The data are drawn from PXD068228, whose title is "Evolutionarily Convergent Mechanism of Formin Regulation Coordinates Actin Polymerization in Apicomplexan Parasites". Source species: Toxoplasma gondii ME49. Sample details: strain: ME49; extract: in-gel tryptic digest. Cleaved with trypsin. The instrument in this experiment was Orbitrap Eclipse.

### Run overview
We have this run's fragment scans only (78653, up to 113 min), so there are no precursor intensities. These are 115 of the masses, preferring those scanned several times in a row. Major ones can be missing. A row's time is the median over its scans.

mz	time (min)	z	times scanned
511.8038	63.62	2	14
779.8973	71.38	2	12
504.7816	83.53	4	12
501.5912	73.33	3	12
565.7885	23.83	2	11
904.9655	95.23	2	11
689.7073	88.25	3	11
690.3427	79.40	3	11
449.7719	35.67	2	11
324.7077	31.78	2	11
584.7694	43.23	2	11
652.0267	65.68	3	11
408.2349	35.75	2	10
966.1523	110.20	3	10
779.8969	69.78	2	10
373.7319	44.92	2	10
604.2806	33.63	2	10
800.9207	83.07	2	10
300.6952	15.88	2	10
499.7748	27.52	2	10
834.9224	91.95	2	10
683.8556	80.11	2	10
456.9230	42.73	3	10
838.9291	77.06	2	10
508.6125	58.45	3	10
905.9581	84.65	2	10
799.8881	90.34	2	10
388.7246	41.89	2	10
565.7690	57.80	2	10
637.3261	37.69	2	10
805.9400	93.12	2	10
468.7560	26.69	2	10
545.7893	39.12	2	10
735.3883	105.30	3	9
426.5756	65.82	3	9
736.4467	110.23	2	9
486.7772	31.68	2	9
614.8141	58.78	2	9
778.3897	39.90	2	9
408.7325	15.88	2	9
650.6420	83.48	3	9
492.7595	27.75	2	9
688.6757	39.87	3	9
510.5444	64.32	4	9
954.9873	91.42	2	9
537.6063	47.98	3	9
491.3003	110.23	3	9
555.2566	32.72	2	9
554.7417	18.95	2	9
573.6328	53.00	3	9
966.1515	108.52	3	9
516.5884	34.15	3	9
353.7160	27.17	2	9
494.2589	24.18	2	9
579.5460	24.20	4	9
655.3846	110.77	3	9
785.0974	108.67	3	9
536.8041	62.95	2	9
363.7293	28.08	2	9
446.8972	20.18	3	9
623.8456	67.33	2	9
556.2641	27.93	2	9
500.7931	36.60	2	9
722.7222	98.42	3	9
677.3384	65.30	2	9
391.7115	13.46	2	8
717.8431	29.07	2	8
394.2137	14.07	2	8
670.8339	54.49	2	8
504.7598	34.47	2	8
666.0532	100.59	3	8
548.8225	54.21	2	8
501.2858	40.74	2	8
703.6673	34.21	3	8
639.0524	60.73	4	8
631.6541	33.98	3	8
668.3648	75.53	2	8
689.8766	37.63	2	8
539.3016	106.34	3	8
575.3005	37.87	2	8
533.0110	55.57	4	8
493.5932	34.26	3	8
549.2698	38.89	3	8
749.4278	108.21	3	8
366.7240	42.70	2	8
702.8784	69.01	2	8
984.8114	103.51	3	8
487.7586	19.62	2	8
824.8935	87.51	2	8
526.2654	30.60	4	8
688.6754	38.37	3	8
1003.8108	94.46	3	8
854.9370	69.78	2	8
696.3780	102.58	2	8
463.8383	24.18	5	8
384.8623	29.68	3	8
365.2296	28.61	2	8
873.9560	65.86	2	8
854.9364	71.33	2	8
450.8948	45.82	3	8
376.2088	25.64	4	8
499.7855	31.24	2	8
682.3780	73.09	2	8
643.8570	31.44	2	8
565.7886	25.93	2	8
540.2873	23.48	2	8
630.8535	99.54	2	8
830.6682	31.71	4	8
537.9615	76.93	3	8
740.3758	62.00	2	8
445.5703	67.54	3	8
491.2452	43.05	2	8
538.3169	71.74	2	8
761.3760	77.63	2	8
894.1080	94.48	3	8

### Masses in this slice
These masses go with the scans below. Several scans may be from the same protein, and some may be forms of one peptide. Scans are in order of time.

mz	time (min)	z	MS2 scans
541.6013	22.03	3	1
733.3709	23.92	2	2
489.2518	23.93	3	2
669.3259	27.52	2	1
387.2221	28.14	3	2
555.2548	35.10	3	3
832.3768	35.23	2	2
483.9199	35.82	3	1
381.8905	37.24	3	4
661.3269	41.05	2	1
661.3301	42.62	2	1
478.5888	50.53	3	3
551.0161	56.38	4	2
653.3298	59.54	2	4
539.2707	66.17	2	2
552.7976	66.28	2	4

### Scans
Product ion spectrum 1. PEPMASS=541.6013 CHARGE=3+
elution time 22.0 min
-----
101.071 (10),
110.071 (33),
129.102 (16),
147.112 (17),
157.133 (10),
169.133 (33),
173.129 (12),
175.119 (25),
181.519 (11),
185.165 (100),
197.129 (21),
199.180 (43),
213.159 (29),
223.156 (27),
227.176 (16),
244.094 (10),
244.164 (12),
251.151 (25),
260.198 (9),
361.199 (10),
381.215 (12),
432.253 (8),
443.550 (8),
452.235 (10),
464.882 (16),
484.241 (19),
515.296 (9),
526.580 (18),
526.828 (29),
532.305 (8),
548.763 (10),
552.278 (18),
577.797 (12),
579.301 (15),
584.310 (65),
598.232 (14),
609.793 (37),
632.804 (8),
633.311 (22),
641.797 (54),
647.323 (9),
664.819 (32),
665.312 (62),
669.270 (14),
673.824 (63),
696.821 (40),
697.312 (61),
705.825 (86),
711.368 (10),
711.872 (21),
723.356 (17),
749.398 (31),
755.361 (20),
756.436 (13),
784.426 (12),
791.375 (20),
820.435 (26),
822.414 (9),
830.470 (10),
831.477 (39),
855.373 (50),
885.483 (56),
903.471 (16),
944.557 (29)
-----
Sequence: LVQDAEM(+15.99)AGIM(+15.99)KER (99%)
Assigned peaks: 101.07 = imm(Q); 175.12 = y1; 185.17 = a2; 213.16 = b2; 432.25 = y3; 484.24 = y8²⁺; 515.30 = y4-CH4SO; 548.76 = y9²⁺; 579.30 = y4; 609.79 = y11-CH4SO²⁺; 641.80 = y11²⁺; 673.82 = y12-CH4SO²⁺; 696.82 = y12-H2O²⁺; 697.31 = y12-NH3²⁺; 705.83 = y12²⁺; 723.36 = y13-CH4SO²⁺; 749.40 = y6; 755.36 = y13²⁺; 756.44 = y7-CH4SO; 820.44 = y7; 903.47 = y8-CH4SO

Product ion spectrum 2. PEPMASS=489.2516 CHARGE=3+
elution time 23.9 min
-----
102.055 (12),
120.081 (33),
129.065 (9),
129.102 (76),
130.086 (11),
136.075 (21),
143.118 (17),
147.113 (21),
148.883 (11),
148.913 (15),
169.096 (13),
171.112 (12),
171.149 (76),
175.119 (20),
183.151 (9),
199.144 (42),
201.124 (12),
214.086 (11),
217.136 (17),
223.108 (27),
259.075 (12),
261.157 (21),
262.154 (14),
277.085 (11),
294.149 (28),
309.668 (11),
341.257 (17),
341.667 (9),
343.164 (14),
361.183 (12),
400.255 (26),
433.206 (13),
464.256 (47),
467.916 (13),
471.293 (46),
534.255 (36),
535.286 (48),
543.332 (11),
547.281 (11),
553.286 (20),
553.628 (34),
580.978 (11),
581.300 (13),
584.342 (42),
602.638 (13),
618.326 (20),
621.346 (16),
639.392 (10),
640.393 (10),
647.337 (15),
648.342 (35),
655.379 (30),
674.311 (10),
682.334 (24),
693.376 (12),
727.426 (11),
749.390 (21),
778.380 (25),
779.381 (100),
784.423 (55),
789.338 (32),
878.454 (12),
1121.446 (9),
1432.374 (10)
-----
Sequence: KLVQDAEM(+15.99)AGIM(+15.99)K (99%)
Assigned peaks: 102.06 = imm(E); 129.10 = y1-H2O; 130.09 = y1-NH3; 147.11 = y1; 294.15 = y2; 309.67 = y6-CH4SO²⁺; 341.26 = b3; 341.67 = y6²⁺; 343.16 = internal VQD; 400.26 = y4-CH4SO; 464.26 = y4; 467.92 = parent-CH4SO³⁺; 471.29 = y5-CH4SO; 535.29 = y5; 584.34 = b5; 618.33 = y6-CH4SO; 655.38 = b6; 682.33 = y6; 784.42 = b7
Likely also present: VVMITGDNK (2+), giving 199.14 = b2; 261.16 = y2; 433.21 = y4; 534.26 = y5; 647.34 = y6; 778.38 = y7

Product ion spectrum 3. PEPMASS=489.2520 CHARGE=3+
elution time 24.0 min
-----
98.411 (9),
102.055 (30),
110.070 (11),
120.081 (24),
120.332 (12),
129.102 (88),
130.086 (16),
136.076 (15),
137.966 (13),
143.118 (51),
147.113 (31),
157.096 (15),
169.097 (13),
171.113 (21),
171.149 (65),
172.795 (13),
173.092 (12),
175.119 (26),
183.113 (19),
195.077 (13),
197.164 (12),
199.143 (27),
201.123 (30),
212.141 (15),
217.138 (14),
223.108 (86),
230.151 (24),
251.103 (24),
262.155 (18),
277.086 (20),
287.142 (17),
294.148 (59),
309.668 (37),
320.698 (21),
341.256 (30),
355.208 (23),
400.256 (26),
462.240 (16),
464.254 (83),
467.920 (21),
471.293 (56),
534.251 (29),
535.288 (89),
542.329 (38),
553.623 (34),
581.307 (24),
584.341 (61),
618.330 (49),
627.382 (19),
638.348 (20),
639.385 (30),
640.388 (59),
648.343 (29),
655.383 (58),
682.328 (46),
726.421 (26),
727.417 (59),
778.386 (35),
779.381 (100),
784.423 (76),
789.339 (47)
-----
Same precursor as scan 2 and at about the same time. Shared peaks include scan 2's b5, b6, b7, y1, y2, y4, y5 and y6.
Sequence: KLVQDAEM(+15.99)AGIM(+15.99)K (99%)
Assigned peaks: 102.06 = imm(E); 129.10 = y1-H2O; 130.09 = y1-NH3; 147.11 = y1; 230.15 = y2-CH4SO; 294.15 = y2; 341.26 = b3; 400.26 = y4-CH4SO; 464.25 = y4; 467.92 = parent-CH4SO³⁺; 471.29 = y5-CH4SO; 535.29 = y5; 584.34 = b5; 618.33 = y6-CH4SO; 627.38 = a6; 638.35 = b6-NH3; 655.38 = b6; 682.33 = y6; 784.42 = b7

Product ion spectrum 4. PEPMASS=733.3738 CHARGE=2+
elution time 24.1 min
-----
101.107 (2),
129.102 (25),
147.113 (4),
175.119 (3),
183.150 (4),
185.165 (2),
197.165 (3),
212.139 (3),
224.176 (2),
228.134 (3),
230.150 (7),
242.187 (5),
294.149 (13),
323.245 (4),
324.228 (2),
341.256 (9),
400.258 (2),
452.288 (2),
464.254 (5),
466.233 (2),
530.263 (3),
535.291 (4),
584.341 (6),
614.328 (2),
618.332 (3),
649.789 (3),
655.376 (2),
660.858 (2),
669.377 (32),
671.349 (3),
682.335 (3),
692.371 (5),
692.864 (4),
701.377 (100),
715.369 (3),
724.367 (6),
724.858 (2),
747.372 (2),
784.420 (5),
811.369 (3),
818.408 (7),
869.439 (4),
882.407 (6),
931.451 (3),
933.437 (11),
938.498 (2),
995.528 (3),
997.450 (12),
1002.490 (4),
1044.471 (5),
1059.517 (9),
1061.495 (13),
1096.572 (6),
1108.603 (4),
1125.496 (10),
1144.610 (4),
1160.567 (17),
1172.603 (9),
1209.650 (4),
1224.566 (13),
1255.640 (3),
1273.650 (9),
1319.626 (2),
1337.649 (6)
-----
The same neutral mass as scan 2, in a different charge state and at about the same time. Shared peaks include that scan's b5, b6, b7, y1, y2, y4, y5 and y6.
Sequence: KLVQDAEM(+15.99)AGIM(+15.99)K (99%)
Assigned peaks: 101.11 = a1; 129.10 = y1-H2O; 147.11 = y1; 224.18 = b2-H2O; 230.15 = y2-CH4SO; 242.19 = b2; 294.15 = y2; 323.25 = b3-H2O; 324.23 = b3-NH3; 341.26 = b3; 400.26 = y4-CH4SO; 452.29 = b4-NH3; 464.25 = y4; 466.23 = b8²⁺; 530.26 = b10²⁺; 535.29 = y5; 584.34 = b5; 618.33 = y6-CH4SO; 655.38 = b6; 682.34 = y6; 701.38 = parent-CH4SO²⁺; 724.37 = parent-H2O²⁺; 724.86 = parent-NH3²⁺; 747.37 = y7-CH4SO; 784.42 = b7; 811.37 = y7; 818.41 = y8-CH4SO; 882.41 = y8; 931.45 = b8; 933.44 = y9-CH4SO; 938.50 = b9-CH4SO; 997.45 = y9; 1002.49 = b9; 1059.52 = b10; 1061.50 = y10-CH4SO; 1108.60 = b11-CH4SO; 1125.50 = y10; 1144.61 = a11; 1160.57 = y11-CH4SO; 1172.60 = b11; 1224.57 = y11; 1255.64 = b12-CH4SO; 1273.65 = y12-CH4SO; 1319.63 = b12; 1337.65 = y12

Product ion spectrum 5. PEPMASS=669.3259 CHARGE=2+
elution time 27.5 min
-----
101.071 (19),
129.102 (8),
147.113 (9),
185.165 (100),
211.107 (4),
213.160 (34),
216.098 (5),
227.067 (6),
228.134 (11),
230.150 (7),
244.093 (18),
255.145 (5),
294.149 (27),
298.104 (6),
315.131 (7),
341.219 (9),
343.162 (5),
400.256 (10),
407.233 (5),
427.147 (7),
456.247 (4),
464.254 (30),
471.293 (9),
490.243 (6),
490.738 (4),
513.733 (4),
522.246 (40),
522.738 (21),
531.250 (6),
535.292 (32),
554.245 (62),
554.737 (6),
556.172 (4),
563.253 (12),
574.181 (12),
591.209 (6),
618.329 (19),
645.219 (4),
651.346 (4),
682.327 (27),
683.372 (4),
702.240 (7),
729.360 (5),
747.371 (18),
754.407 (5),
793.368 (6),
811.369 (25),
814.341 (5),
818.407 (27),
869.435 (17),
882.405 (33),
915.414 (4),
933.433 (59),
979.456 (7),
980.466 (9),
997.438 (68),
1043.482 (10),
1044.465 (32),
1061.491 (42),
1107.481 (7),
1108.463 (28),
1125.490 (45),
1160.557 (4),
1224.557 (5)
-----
Relative to scan 2, the neutral mass is about 128.10 Da lighter. Recurring here: that scan's y1, y2, y4, y5 and y6. Shifted by that mass: that scan's b3 to 213.16 (b2 here), b5 to 456.25 (b4 here).
Sequence: LVQDAEM(+15.99)AGIM(+15.99)K (99%)
Assigned peaks: 101.07 = imm(Q); 129.10 = y1-H2O; 147.11 = y1; 185.17 = a2; 213.16 = b2; 216.10 = internal QD-CO; 228.13 = internal VQ; 230.15 = y2-CH4SO; 244.09 = internal QD; 294.15 = y2; 315.13 = internal QDA; 341.22 = b3; 343.16 = internal VQD; 400.26 = y4-CH4SO; 407.23 = y3; 456.25 = b4; 464.25 = y4; 471.29 = y5-CH4SO; 531.25 = y10-CH4SO²⁺; 535.29 = y5; 554.25 = y10-H2O²⁺; 554.74 = y10-NH3²⁺; 563.25 = y10²⁺; 618.33 = y6-CH4SO; 682.33 = y6; 747.37 = y7-CH4SO; 811.37 = y7; 818.41 = y8-CH4SO; 882.41 = y8; 933.43 = y9-CH4SO; 997.44 = y9; 1061.49 = y10-CH4SO; 1107.48 = y10-H2O; 1108.46 = y10-NH3; 1125.49 = y10; 1160.56 = y11-CH4SO; 1224.56 = y11

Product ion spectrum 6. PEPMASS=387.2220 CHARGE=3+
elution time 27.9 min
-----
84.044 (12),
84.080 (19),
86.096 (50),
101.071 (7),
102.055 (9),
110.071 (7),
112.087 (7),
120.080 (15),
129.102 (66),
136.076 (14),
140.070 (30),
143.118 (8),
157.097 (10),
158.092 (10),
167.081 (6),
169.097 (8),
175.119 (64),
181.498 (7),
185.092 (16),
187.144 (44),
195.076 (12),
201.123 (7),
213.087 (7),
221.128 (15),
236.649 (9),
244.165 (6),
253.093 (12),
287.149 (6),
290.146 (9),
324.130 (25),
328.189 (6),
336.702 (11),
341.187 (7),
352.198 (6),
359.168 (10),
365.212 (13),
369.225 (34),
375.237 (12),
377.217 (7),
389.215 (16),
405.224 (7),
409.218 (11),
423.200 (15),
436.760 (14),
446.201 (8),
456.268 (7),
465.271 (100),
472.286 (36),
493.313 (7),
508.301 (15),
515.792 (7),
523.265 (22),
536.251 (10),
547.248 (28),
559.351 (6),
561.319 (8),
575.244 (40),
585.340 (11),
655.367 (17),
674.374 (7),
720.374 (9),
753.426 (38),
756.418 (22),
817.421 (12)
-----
Sequence: TLKPALM(+15.99)VDR (99%)
Assigned peaks: 84.08 = imm(K-NH3); 86.10 = imm(L/I); 112.09 = imm(R-NH3); 158.09 = y1-NH3; 175.12 = y1; 187.14 = a2; 290.15 = y2; 377.22 = b7-H2O²⁺; 389.22 = y3; 409.22 = y7²⁺; 493.31 = b5-H2O; 536.25 = y4; 585.34 = y5-CH4SO; 720.37 = y6; 753.43 = b7-H2O; 817.42 = y7

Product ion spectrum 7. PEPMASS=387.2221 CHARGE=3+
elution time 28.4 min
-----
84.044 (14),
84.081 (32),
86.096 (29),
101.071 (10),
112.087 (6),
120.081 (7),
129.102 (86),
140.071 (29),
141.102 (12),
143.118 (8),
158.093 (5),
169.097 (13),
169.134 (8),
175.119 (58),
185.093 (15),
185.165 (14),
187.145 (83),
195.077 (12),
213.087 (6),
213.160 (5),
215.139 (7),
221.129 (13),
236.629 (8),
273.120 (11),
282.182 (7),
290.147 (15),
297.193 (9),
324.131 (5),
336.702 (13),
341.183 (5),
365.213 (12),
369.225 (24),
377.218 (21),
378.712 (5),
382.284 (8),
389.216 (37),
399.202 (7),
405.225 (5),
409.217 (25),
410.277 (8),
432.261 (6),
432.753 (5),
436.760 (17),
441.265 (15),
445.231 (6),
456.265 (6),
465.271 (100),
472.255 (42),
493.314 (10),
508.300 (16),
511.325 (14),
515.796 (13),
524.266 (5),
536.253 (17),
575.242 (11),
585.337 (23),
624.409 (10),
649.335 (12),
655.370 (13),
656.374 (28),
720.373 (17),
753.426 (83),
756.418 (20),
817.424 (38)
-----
Same precursor as scan 6. Recurring here: scan 6's y1, y2, y3, y4, y6, y7 and y7²⁺.
Sequence: TLKPALM(+15.99)VDR (99%)
Assigned peaks: 84.08 = imm(K-NH3); 86.10 = imm(L/I); 112.09 = imm(R-NH3); 141.10 = internal PA-CO; 158.09 = y1-NH3; 169.10 = internal PA; 175.12 = y1; 187.15 = a2; 215.14 = b2; 273.12 = y2-NH3; 282.18 = internal PAL; 290.15 = y2; 297.19 = internal KPA; 377.22 = b7-H2O²⁺; 389.22 = y3; 409.22 = y7²⁺; 410.28 = internal LKPA; 472.26 = y4-CH4SO; 493.31 = b5-H2O; 511.33 = b5; 536.25 = y4; 585.34 = y5-CH4SO; 624.41 = b6; 649.34 = y5; 656.37 = y6-CH4SO; 720.37 = y6; 753.43 = y7-CH4SO; 817.42 = y7

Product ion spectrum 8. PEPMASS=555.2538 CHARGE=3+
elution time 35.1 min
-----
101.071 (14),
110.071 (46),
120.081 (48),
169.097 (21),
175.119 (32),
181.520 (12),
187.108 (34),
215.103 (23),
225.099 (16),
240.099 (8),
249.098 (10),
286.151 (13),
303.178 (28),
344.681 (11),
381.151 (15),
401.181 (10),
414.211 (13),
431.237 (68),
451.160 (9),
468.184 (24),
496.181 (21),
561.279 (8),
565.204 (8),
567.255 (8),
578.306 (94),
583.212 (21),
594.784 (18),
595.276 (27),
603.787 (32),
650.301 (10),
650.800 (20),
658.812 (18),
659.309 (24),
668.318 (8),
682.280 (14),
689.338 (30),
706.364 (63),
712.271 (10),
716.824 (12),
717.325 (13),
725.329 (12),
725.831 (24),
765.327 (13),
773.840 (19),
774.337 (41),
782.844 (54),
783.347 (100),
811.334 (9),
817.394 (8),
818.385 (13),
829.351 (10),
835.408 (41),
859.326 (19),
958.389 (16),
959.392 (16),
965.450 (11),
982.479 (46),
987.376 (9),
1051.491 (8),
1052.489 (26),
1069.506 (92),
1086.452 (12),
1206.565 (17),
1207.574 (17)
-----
Sequence: VDDQHSFEQFQQR (99%)
Assigned peaks: 101.07 = imm(Q); 110.07 = imm(H); 120.08 = imm(F); 175.12 = y1; 187.11 = a2; 215.10 = b2; 225.10 = internal HS; 286.15 = y2-NH3; 303.18 = y2; 381.15 = internal DQH; 414.21 = y3-NH3; 431.24 = y3; 468.18 = internal DQHS; 496.18 = internal DDQH; 561.28 = y4-NH3; 578.31 = y4; 594.78 = y9-H2O²⁺; 595.28 = y9-NH3²⁺; 603.79 = y9²⁺; 658.81 = y10-H2O²⁺; 659.31 = y10-NH3²⁺; 682.28 = b6; 689.34 = y5-NH3; 706.36 = y5; 725.33 = y11²⁺; 773.84 = y12-H2O²⁺; 774.34 = y12-NH3²⁺; 782.84 = y12²⁺; 783.35 = y12²⁺ isotope; 811.33 = b7-H2O; 817.39 = y6-H2O; 818.39 = y6-NH3; 829.35 = b7; 835.41 = y6; 958.39 = b8; 959.39 = b8 isotope; 965.45 = y7-NH3; 982.48 = y7; 1051.49 = y8-H2O; 1052.49 = y8-NH3; 1069.51 = y8; 1086.45 = b9; 1206.57 = y9; 1207.57 = y9 isotope

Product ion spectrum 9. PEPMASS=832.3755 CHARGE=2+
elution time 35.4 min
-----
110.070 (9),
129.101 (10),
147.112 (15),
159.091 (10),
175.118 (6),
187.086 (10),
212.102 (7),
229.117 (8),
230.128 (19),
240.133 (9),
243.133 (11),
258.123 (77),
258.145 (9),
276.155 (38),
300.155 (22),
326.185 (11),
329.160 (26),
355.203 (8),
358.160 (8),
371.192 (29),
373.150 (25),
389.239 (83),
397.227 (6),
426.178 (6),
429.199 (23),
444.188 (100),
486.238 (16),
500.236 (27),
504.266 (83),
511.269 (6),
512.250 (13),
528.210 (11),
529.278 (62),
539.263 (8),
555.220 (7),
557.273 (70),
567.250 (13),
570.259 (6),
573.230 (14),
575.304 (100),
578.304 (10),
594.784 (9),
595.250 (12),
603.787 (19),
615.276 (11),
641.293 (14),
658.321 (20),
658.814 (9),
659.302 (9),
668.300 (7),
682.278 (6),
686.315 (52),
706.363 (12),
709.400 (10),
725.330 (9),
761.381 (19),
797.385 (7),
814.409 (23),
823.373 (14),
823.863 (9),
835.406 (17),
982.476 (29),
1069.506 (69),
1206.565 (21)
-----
Same neutral mass as scan 8, in a different charge state and at about the same time. Shared peaks include that scan's y4, y5, y6, y7, y8, y9, y9²⁺ and y11²⁺.
Sequence: VDDQHSFEQFQQR (99%)
Assigned peaks: 110.07 = imm(H); 175.12 = y1; 567.25 = a5; 578.30 = y4; 594.78 = y9-H2O²⁺; 595.25 = b5; 603.79 = y9²⁺; 658.81 = y10-H2O²⁺; 659.30 = y10-NH3²⁺; 682.28 = b6; 706.36 = y5; 725.33 = y11²⁺; 823.37 = parent-H2O²⁺; 823.86 = parent-NH3²⁺; 835.41 = y6; 982.48 = y7; 1069.51 = y8; 1206.57 = y9

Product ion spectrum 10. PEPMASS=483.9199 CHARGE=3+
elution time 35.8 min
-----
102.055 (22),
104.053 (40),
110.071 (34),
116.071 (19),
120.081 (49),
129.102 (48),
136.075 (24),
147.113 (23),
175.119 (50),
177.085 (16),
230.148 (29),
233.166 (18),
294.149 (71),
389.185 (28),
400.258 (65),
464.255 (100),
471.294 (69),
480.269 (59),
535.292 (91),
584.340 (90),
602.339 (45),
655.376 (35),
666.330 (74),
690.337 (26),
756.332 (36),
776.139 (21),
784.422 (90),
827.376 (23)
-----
Compared with scan 2, this peptide measures about 16.00 Da lighter. The peaks in common include that scan's b5, b6, b7, y1, y2, y4 and y5. Moved by the same mass: scan 2's y6 to 666.33.
Sequence: KLVQDAEMAGIM(+15.99)K (99%)
Assigned peaks: 102.06 = imm(E); 104.05 = imm(M); 129.10 = y1-H2O; 147.11 = y1; 230.15 = y2-CH4SO; 294.15 = y2; 389.19 = y7-H2O²⁺; 400.26 = y4-CH4SO; 464.26 = y4; 471.29 = y5-CH4SO; 535.29 = y5; 584.34 = b5; 655.38 = b6; 666.33 = y6; 784.42 = b7

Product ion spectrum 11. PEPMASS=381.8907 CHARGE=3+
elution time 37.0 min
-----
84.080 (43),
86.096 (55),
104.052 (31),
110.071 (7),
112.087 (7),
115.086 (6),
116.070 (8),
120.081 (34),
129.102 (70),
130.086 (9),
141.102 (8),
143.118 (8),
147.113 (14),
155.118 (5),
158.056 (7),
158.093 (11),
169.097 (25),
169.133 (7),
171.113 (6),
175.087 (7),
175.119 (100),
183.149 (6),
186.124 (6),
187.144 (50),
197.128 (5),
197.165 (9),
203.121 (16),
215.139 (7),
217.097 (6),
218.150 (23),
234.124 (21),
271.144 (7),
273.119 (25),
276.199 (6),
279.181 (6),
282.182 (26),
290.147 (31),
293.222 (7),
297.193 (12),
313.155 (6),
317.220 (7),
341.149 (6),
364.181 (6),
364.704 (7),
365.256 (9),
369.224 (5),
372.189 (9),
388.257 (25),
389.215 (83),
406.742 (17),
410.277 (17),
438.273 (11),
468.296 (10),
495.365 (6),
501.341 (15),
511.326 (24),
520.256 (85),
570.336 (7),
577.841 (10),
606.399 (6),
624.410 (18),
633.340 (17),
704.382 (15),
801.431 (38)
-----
Against scan 6, the neutral mass is about 15.99 Da lighter. Shared peaks include that scan's y1, y2 and y3. Moved by the same mass: that scan's y4 to 520.26, y6 to 704.38, y7 to 801.43.
Sequence: TLKPALMVDR (99%)
Assigned peaks: 84.08 = imm(K-NH3); 86.10 = imm(L/I); 104.05 = imm(M); 112.09 = imm(R-NH3); 141.10 = internal PA-CO; 158.09 = y1-NH3; 169.10 = internal PA; 175.12 = y1; 187.14 = a2; 197.13 = b2-H2O; 215.14 = b2; 273.12 = y2-NH3; 282.18 = internal PAL; 290.15 = y2; 297.19 = internal KPA; 369.22 = b7-H2O²⁺; 372.19 = y3-NH3; 389.22 = y3; 410.28 = internal LKPA; 511.33 = b5; 520.26 = y4; 606.40 = b6-H2O; 624.41 = b6; 633.34 = y5; 704.38 = y6; 801.43 = y7

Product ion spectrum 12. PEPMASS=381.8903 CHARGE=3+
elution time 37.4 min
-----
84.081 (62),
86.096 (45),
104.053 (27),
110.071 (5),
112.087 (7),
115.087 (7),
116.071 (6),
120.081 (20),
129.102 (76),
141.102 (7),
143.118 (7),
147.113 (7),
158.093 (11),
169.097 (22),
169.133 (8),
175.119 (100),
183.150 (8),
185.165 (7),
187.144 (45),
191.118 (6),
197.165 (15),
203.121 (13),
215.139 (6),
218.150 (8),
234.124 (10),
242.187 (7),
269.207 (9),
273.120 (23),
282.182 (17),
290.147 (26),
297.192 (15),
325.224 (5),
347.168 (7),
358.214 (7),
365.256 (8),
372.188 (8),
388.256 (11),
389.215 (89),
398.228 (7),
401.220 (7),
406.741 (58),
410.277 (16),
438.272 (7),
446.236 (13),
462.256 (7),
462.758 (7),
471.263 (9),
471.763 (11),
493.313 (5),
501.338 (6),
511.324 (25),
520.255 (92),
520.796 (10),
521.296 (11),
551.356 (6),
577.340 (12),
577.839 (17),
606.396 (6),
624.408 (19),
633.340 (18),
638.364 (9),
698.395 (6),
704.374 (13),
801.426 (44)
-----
The same precursor as scan 11 and at about the same time. The peaks in common include that scan's b6, y1, y2, y3, y4, y5, y6 and y7.
Sequence: TLKPALMVDR (99%)
Assigned peaks: 84.08 = imm(K-NH3); 86.10 = imm(L/I); 104.05 = imm(M); 112.09 = imm(R-NH3); 141.10 = internal PA-CO; 158.09 = y1-NH3; 169.10 = internal PA; 175.12 = y1; 187.14 = a2; 215.14 = b2; 242.19 = internal LK; 273.12 = y2-NH3; 282.18 = internal PAL; 290.15 = y2; 297.19 = internal KPA; 325.22 = b3-H2O; 372.19 = y3-NH3; 389.22 = y3; 401.22 = y7²⁺; 410.28 = internal LKPA; 493.31 = b5-H2O; 511.32 = b5; 520.26 = y4; 606.40 = b6-H2O; 624.41 = b6; 633.34 = y5; 704.37 = y6; 801.43 = y7

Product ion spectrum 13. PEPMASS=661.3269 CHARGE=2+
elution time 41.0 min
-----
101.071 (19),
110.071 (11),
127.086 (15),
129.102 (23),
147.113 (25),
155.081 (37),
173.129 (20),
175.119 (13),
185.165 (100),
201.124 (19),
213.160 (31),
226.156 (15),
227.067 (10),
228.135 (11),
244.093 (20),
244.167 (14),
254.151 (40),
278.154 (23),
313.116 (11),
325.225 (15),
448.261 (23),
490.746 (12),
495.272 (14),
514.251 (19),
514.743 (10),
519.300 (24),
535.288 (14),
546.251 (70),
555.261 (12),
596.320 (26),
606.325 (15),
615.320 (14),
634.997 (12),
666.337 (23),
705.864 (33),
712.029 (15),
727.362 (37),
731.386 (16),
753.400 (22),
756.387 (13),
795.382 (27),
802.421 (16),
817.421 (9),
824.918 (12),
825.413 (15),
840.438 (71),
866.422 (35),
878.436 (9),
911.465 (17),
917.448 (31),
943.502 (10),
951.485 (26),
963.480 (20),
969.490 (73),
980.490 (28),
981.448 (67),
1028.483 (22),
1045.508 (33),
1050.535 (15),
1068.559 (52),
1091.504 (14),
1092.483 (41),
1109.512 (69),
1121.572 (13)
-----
Relative to scan 5, this peptide measures about 16.00 Da lighter. Recurring here: that scan's b2 and y1. Moved by the same mass: that scan's y2 to 278.15, y4 to 448.26, y5 to 519.30, y6 to 666.34, y7 to 795.38.
Sequence: LVQDAEM(+15.99)AGIMK (99%)
Assigned peaks: 101.07 = imm(Q); 129.10 = y1-H2O; 147.11 = y1; 185.17 = a2; 213.16 = b2; 278.15 = y2; 448.26 = y4; 519.30 = y5; 546.25 = y10-H2O²⁺; 555.26 = y10²⁺; 666.34 = y6; 731.39 = y7-CH4SO; 795.38 = y7; 802.42 = y8-CH4SO; 866.42 = y8; 917.45 = y9-CH4SO; 981.45 = y9; 1045.51 = y10-CH4SO; 1091.50 = y10-H2O; 1092.48 = y10-NH3; 1109.51 = y10

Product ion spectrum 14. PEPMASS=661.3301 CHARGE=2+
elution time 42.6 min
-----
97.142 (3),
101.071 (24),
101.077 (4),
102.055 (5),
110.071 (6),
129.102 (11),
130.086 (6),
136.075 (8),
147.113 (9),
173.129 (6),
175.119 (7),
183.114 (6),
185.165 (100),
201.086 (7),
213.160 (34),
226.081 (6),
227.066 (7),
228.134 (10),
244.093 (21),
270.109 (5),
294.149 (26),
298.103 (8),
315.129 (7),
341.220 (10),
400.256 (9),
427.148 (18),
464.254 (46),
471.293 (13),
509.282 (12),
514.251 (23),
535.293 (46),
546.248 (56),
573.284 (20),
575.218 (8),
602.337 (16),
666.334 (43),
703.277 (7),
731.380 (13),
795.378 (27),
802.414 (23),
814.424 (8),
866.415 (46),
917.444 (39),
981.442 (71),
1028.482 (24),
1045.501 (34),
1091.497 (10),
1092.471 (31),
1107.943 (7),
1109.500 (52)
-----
Same precursor as scan 13, but 2 min later. A modification may sit on another residue here, which would move the fragments between the two sites. Recurring here: scan 13's b2, y1, y6, y7, y8, y9 and y10.
Sequence: LVQDAEMAGIM(+15.99)K (99%)
Assigned peaks: 101.07 = imm(Q); 102.06 = imm(E); 129.10 = y1-H2O; 130.09 = y1-NH3; 147.11 = y1; 185.17 = a2; 201.09 = internal AE; 213.16 = b2; 228.13 = internal VQ; 244.09 = internal QD; 294.15 = y2; 315.13 = internal QDA; 341.22 = b3; 400.26 = y4-CH4SO; 464.25 = y4; 471.29 = y5-CH4SO; 535.29 = y5; 546.25 = y10-H2O²⁺; 602.34 = y6-CH4SO; 666.33 = y6; 731.38 = y7-CH4SO; 795.38 = y7; 802.41 = y8-CH4SO; 866.42 = y8; 917.44 = y9-CH4SO; 981.44 = y9; 1045.50 = y10-CH4SO; 1091.50 = y10-H2O; 1092.47 = y10-NH3; 1109.50 = y10

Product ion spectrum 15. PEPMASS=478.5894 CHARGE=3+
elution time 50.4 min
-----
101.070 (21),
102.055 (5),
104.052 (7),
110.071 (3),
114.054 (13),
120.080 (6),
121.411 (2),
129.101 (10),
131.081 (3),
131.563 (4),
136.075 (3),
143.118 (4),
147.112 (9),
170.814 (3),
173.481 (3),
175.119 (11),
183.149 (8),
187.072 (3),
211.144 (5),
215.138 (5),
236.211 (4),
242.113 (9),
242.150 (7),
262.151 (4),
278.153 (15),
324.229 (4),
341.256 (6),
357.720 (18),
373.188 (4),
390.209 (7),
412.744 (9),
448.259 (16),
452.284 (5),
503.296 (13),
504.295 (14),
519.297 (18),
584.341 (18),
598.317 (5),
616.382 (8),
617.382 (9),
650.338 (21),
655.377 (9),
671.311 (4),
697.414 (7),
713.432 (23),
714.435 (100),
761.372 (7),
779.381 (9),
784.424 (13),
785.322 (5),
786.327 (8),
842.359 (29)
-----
Relative to scan 10, this peptide measures about 15.99 Da lighter. Recurring here: scan 10's b5, b6, b7 and y1. Shifted by that mass: that scan's y2 to 278.15, y4 to 448.26, y5 to 519.30, y6 to 650.34.
Sequence: KLVQDAEMAGIMK (99%)
Assigned peaks: 101.07 = imm(Q); 102.06 = imm(E); 104.05 = imm(M); 129.10 = y1-H2O; 147.11 = y1; 242.15 = internal AGI; 278.15 = y2; 324.23 = b3-NH3; 341.26 = b3; 373.19 = internal MAGI; 448.26 = y4; 452.28 = b4-NH3; 519.30 = y5; 584.34 = b5; 650.34 = y6; 655.38 = b6; 761.37 = y7-H2O; 779.38 = y7; 784.42 = b7

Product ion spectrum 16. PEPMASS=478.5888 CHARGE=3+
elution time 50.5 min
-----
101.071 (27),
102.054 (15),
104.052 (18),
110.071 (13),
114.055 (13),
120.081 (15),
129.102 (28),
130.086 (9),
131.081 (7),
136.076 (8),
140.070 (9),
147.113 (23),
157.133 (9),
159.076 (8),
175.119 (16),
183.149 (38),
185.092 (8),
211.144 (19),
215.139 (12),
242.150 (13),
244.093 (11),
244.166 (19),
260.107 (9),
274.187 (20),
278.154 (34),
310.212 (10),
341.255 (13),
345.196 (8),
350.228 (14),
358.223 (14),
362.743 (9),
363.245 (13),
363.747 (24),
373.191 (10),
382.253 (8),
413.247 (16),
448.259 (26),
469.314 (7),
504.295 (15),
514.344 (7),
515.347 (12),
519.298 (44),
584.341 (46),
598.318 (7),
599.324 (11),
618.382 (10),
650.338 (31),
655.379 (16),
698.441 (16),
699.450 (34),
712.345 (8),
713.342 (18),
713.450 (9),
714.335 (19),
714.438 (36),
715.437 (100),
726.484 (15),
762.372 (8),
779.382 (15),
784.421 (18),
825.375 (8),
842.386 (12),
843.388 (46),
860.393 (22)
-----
Same precursor as scan 15 and at about the same time. The peaks in common include that scan's b6, b7, y1, y2, y4, y5, y6 and y7.
Sequence: KLVQDAEMAGIMK (99%)
Assigned peaks: 101.07 = imm(Q); 102.05 = imm(E); 104.05 = imm(M); 129.10 = y1-H2O; 130.09 = y1-NH3; 147.11 = y1; 242.15 = internal AGI; 260.11 = internal MAG; 278.15 = y2; 341.26 = b3; 373.19 = internal MAGI; 448.26 = y4; 469.31 = b4; 519.30 = y5; 584.34 = b5; 650.34 = y6; 655.38 = b6; 779.38 = y7; 784.42 = b7

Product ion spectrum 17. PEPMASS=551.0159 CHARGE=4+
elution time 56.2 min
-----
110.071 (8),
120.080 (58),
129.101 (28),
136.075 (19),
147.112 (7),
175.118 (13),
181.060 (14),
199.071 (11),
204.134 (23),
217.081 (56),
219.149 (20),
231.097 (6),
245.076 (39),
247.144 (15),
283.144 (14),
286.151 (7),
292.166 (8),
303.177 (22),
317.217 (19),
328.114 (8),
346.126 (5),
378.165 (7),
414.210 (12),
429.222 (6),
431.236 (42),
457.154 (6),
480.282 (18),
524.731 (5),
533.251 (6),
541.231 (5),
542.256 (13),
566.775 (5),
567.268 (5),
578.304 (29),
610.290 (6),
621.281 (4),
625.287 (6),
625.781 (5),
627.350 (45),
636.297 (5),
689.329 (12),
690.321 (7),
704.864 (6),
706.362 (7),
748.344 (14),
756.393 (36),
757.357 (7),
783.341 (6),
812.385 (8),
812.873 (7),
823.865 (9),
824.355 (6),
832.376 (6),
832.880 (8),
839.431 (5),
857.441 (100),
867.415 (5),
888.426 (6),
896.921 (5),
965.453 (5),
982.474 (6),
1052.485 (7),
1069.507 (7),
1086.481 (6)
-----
Against scan 8, the neutral mass is about 537.29 Da heavier. Recurring here: scan 8's y1, y2, y3, y4, y5, y7 and y8.
Sequence: VFYKVDDQHSFEQFQQR (99%)
Assigned peaks: 110.07 = imm(H); 120.08 = imm(F); 136.08 = imm(Y); 175.12 = y1; 219.15 = a2; 247.14 = b2; 286.15 = y2-NH3; 303.18 = y2; 414.21 = y3-NH3; 431.24 = y3; 566.78 = b9²⁺; 578.30 = y4; 610.29 = b10²⁺; 706.36 = y5; 748.34 = b12²⁺; 823.87 = y13-NH3²⁺; 832.38 = y13²⁺; 832.88 = y13²⁺ isotope; 965.45 = y7-NH3; 982.47 = y7; 1052.49 = y8-NH3; 1069.51 = y8

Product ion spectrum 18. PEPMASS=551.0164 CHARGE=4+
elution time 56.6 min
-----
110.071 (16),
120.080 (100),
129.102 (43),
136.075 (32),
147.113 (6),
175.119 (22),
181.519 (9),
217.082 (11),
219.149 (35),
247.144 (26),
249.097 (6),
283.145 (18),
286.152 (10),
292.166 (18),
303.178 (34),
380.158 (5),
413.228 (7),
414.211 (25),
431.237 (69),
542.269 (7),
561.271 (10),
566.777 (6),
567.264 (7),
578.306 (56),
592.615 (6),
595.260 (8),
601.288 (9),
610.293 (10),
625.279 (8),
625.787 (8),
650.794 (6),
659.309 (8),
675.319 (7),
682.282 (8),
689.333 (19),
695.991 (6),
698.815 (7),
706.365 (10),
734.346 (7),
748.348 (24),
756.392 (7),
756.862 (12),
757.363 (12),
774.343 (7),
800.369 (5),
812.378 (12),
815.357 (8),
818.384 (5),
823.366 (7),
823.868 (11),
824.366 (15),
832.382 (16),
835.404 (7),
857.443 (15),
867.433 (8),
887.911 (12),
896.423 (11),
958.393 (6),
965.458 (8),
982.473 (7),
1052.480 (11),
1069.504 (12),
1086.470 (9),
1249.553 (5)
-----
The same precursor as scan 17 and at about the same time. Recurring here: scan 17's y1, y2, y3, y4, y5, y7, y8 and y13²⁺.
Sequence: VFYKVDDQHSFEQFQQR (99%)
Assigned peaks: 110.07 = imm(H); 120.08 = imm(F); 136.08 = imm(Y); 175.12 = y1; 219.15 = a2; 247.14 = b2; 286.15 = y2-NH3; 292.17 = internal YK; 303.18 = y2; 413.23 = y3-H2O; 414.21 = y3-NH3; 431.24 = y3; 561.27 = y4-NH3; 566.78 = b9²⁺; 578.31 = y4; 601.29 = b10-H2O²⁺; 610.29 = b10²⁺; 659.31 = y10-NH3²⁺; 675.32 = b11-NH3²⁺; 689.33 = y5-NH3; 706.37 = y5; 748.35 = b12²⁺; 774.34 = y12-NH3²⁺; 812.38 = b13²⁺; 818.38 = y6-NH3; 823.37 = y13-H2O²⁺; 823.87 = y13-NH3²⁺; 824.37 = y13-NH3²⁺ isotope; 832.38 = y13²⁺; 835.40 = y6; 867.43 = b7; 887.91 = y14-NH3²⁺; 896.42 = y14²⁺; 965.46 = y7-NH3; 982.47 = y7; 1052.48 = y8-NH3; 1069.50 = y8

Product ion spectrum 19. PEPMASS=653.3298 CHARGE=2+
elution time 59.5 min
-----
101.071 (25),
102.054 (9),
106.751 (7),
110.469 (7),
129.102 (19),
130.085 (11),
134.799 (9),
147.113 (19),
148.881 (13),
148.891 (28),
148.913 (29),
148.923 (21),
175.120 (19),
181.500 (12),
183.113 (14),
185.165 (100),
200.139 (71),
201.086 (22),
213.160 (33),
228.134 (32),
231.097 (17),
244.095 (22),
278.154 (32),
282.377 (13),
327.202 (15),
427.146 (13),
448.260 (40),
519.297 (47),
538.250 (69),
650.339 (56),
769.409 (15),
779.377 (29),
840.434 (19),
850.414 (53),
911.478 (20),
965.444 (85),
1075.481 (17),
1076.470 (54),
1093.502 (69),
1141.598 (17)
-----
Against scan 13, the neutral mass is about 15.99 Da lighter. Shared peaks include that scan's b2, y1, y2, y4 and y5. Moved by the same mass: scan 13's y6 to 650.34, y7 to 779.38, y8 to 850.41, y9 to 965.44, y10 to 1093.50.
Sequence: LVQDAEMAGIMK (99%)
Assigned peaks: 101.07 = imm(Q); 102.05 = imm(E); 129.10 = y1-H2O; 130.09 = y1-NH3; 147.11 = y1; 185.17 = a2; 200.14 = internal VQ-CO; 201.09 = internal AE; 213.16 = b2; 228.13 = internal VQ; 244.10 = internal QD; 278.15 = y2; 448.26 = y4; 519.30 = y5; 538.25 = y10-H2O²⁺; 650.34 = y6; 779.38 = y7; 850.41 = y8; 965.44 = y9; 1076.47 = y10-NH3; 1093.50 = y10

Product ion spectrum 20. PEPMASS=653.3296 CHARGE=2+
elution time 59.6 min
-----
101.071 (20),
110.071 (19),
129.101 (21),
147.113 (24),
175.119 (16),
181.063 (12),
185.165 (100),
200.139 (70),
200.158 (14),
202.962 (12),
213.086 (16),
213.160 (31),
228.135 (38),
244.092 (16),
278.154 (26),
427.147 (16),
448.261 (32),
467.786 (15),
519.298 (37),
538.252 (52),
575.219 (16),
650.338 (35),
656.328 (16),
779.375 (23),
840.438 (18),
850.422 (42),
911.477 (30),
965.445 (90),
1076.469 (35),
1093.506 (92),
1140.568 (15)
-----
The same precursor as scan 19 and at about the same time. Recurring here: that scan's y2, y4, y5, y6, y7, y8, y9 and y10.
Sequence: LVQDAEMAGIMK (99%)
Assigned peaks: 101.07 = imm(Q); 129.10 = y1-H2O; 147.11 = y1; 185.17 = a2; 200.14 = internal VQ-CO; 213.16 = b2; 228.14 = internal VQ; 244.09 = internal QD; 278.15 = y2; 448.26 = y4; 519.30 = y5; 538.25 = y10-H2O²⁺; 650.34 = y6; 656.33 = b6; 779.38 = y7; 850.42 = y8; 965.45 = y9; 1076.47 = y10-NH3; 1093.51 = y10

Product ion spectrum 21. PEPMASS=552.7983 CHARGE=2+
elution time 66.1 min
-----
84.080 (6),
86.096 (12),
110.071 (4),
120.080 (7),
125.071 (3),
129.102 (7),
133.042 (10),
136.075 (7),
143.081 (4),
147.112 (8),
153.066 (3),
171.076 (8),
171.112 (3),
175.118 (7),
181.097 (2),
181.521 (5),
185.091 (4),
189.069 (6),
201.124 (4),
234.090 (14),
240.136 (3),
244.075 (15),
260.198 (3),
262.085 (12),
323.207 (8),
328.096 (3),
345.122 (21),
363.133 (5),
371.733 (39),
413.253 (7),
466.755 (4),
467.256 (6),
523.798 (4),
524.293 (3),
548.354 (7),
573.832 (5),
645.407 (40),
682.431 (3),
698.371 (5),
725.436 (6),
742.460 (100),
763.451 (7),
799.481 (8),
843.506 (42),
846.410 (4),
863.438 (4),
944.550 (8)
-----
Sequence: C(+57.02)TTPPFLLR (99%)
Assigned peaks: 86.10 = imm(L/I); 120.08 = imm(F); 133.04 = a1; 175.12 = y1; 234.09 = a2; 244.08 = b2-H2O; 262.09 = b2; 323.21 = y5²⁺; 345.12 = b3-H2O; 363.13 = b3; 371.73 = y6²⁺; 413.25 = y7-H2O²⁺; 548.35 = y4; 645.41 = y5; 725.44 = y6-NH3; 742.46 = y6; 843.51 = y7; 944.55 = y8

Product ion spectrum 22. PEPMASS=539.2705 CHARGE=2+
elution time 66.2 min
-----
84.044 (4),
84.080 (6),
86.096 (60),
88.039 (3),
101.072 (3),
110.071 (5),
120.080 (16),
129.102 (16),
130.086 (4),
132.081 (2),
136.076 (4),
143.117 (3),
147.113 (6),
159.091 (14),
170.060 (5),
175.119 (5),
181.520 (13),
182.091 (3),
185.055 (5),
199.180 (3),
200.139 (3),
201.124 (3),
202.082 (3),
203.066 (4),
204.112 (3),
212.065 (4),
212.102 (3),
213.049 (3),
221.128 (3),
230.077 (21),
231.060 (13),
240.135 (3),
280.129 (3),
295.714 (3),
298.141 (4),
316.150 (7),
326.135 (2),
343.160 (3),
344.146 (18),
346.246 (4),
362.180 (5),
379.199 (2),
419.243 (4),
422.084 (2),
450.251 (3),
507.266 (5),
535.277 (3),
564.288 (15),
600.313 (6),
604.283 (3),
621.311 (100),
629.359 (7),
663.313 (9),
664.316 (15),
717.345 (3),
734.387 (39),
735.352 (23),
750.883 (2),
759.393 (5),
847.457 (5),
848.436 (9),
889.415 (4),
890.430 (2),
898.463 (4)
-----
Sequence: DDLLGGGAFGR (99%)
Assigned peaks: 86.10 = imm(L/I); 88.04 = a1; 120.08 = imm(F); 175.12 = y1; 203.07 = a2; 213.05 = b2-H2O; 231.06 = b2; 316.15 = a3; 326.14 = b3-H2O; 344.15 = b3; 362.18 = y3-NH3; 450.25 = y4; 507.27 = y5; 564.29 = y6; 604.28 = y7-NH3; 621.31 = y7; 734.39 = y8

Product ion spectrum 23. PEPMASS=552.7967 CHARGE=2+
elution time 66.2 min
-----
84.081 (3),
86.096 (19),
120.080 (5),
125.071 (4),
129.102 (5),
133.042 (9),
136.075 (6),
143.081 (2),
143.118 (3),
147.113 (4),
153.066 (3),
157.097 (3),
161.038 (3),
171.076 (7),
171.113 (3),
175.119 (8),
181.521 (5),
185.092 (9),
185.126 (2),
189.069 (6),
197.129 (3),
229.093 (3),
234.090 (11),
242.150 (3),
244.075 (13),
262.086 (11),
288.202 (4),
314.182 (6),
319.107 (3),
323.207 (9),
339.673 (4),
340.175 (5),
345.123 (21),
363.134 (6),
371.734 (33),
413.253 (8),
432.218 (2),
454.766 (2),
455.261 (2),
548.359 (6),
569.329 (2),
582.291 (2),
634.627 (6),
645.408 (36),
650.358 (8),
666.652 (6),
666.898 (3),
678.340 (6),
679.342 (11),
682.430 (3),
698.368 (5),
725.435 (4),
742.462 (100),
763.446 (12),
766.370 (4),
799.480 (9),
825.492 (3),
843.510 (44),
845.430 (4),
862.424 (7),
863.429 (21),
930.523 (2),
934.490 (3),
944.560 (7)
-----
The same precursor as scan 21 and at about the same time. Recurring here: scan 21's y1, y4, y5, y5²⁺, y6, y6²⁺, y7 and y8.
Sequence: C(+57.02)TTPPFLLR (99%)
Assigned peaks: 86.10 = imm(L/I); 120.08 = imm(F); 133.04 = a1; 175.12 = y1; 234.09 = a2; 244.08 = b2-H2O; 262.09 = b2; 288.20 = y2; 323.21 = y5²⁺; 345.12 = b3-H2O; 363.13 = b3; 371.73 = y6²⁺; 413.25 = y7-H2O²⁺; 548.36 = y4; 645.41 = y5; 725.44 = y6-NH3; 742.46 = y6; 825.49 = y7-H2O; 843.51 = y7; 944.56 = y8

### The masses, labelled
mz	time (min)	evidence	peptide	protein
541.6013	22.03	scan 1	LVQDAEM(+15.99)AGIM(+15.99)KER	SAP18
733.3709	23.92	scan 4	KLVQDAEM(+15.99)AGIM(+15.99)K	SAP18
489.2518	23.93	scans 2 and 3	KLVQDAEM(+15.99)AGIM(+15.99)K	SAP18
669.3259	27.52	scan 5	LVQDAEM(+15.99)AGIM(+15.99)K	SAP18
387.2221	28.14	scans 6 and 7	TLKPALM(+15.99)VDR	SAP18
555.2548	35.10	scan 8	VDDQHSFEQFQQR	SAP18
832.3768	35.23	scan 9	VDDQHSFEQFQQR	SAP18
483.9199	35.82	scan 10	KLVQDAEMAGIM(+15.99)K	SAP18
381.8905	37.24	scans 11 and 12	TLKPALMVDR	SAP18
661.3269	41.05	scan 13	LVQDAEM(+15.99)AGIMK	SAP18
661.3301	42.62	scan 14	LVQDAEMAGIM(+15.99)K	SAP18
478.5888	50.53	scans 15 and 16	KLVQDAEMAGIMK	SAP18
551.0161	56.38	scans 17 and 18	VFYKVDDQHSFEQFQQR	SAP18
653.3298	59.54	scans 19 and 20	LVQDAEMAGIMK	SAP18
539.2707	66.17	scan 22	DDLLGGGAFGR	SAP18
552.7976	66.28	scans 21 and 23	C(+57.02)TTPPFLLR	SAP18

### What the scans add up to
- Scans 1, 2, 3, 4, 5, 6, 7, 8, 9, 10, 11, 12, 13, 14, 15, 16, 17, 18, 19, 20, 21, 22 and 23: 8 peptides of Sin3-associated polypeptide SAP18 (SAP18, S8F3I3). These scans cover residues 415-425, 460-474 and 481-516 of its 868 residues.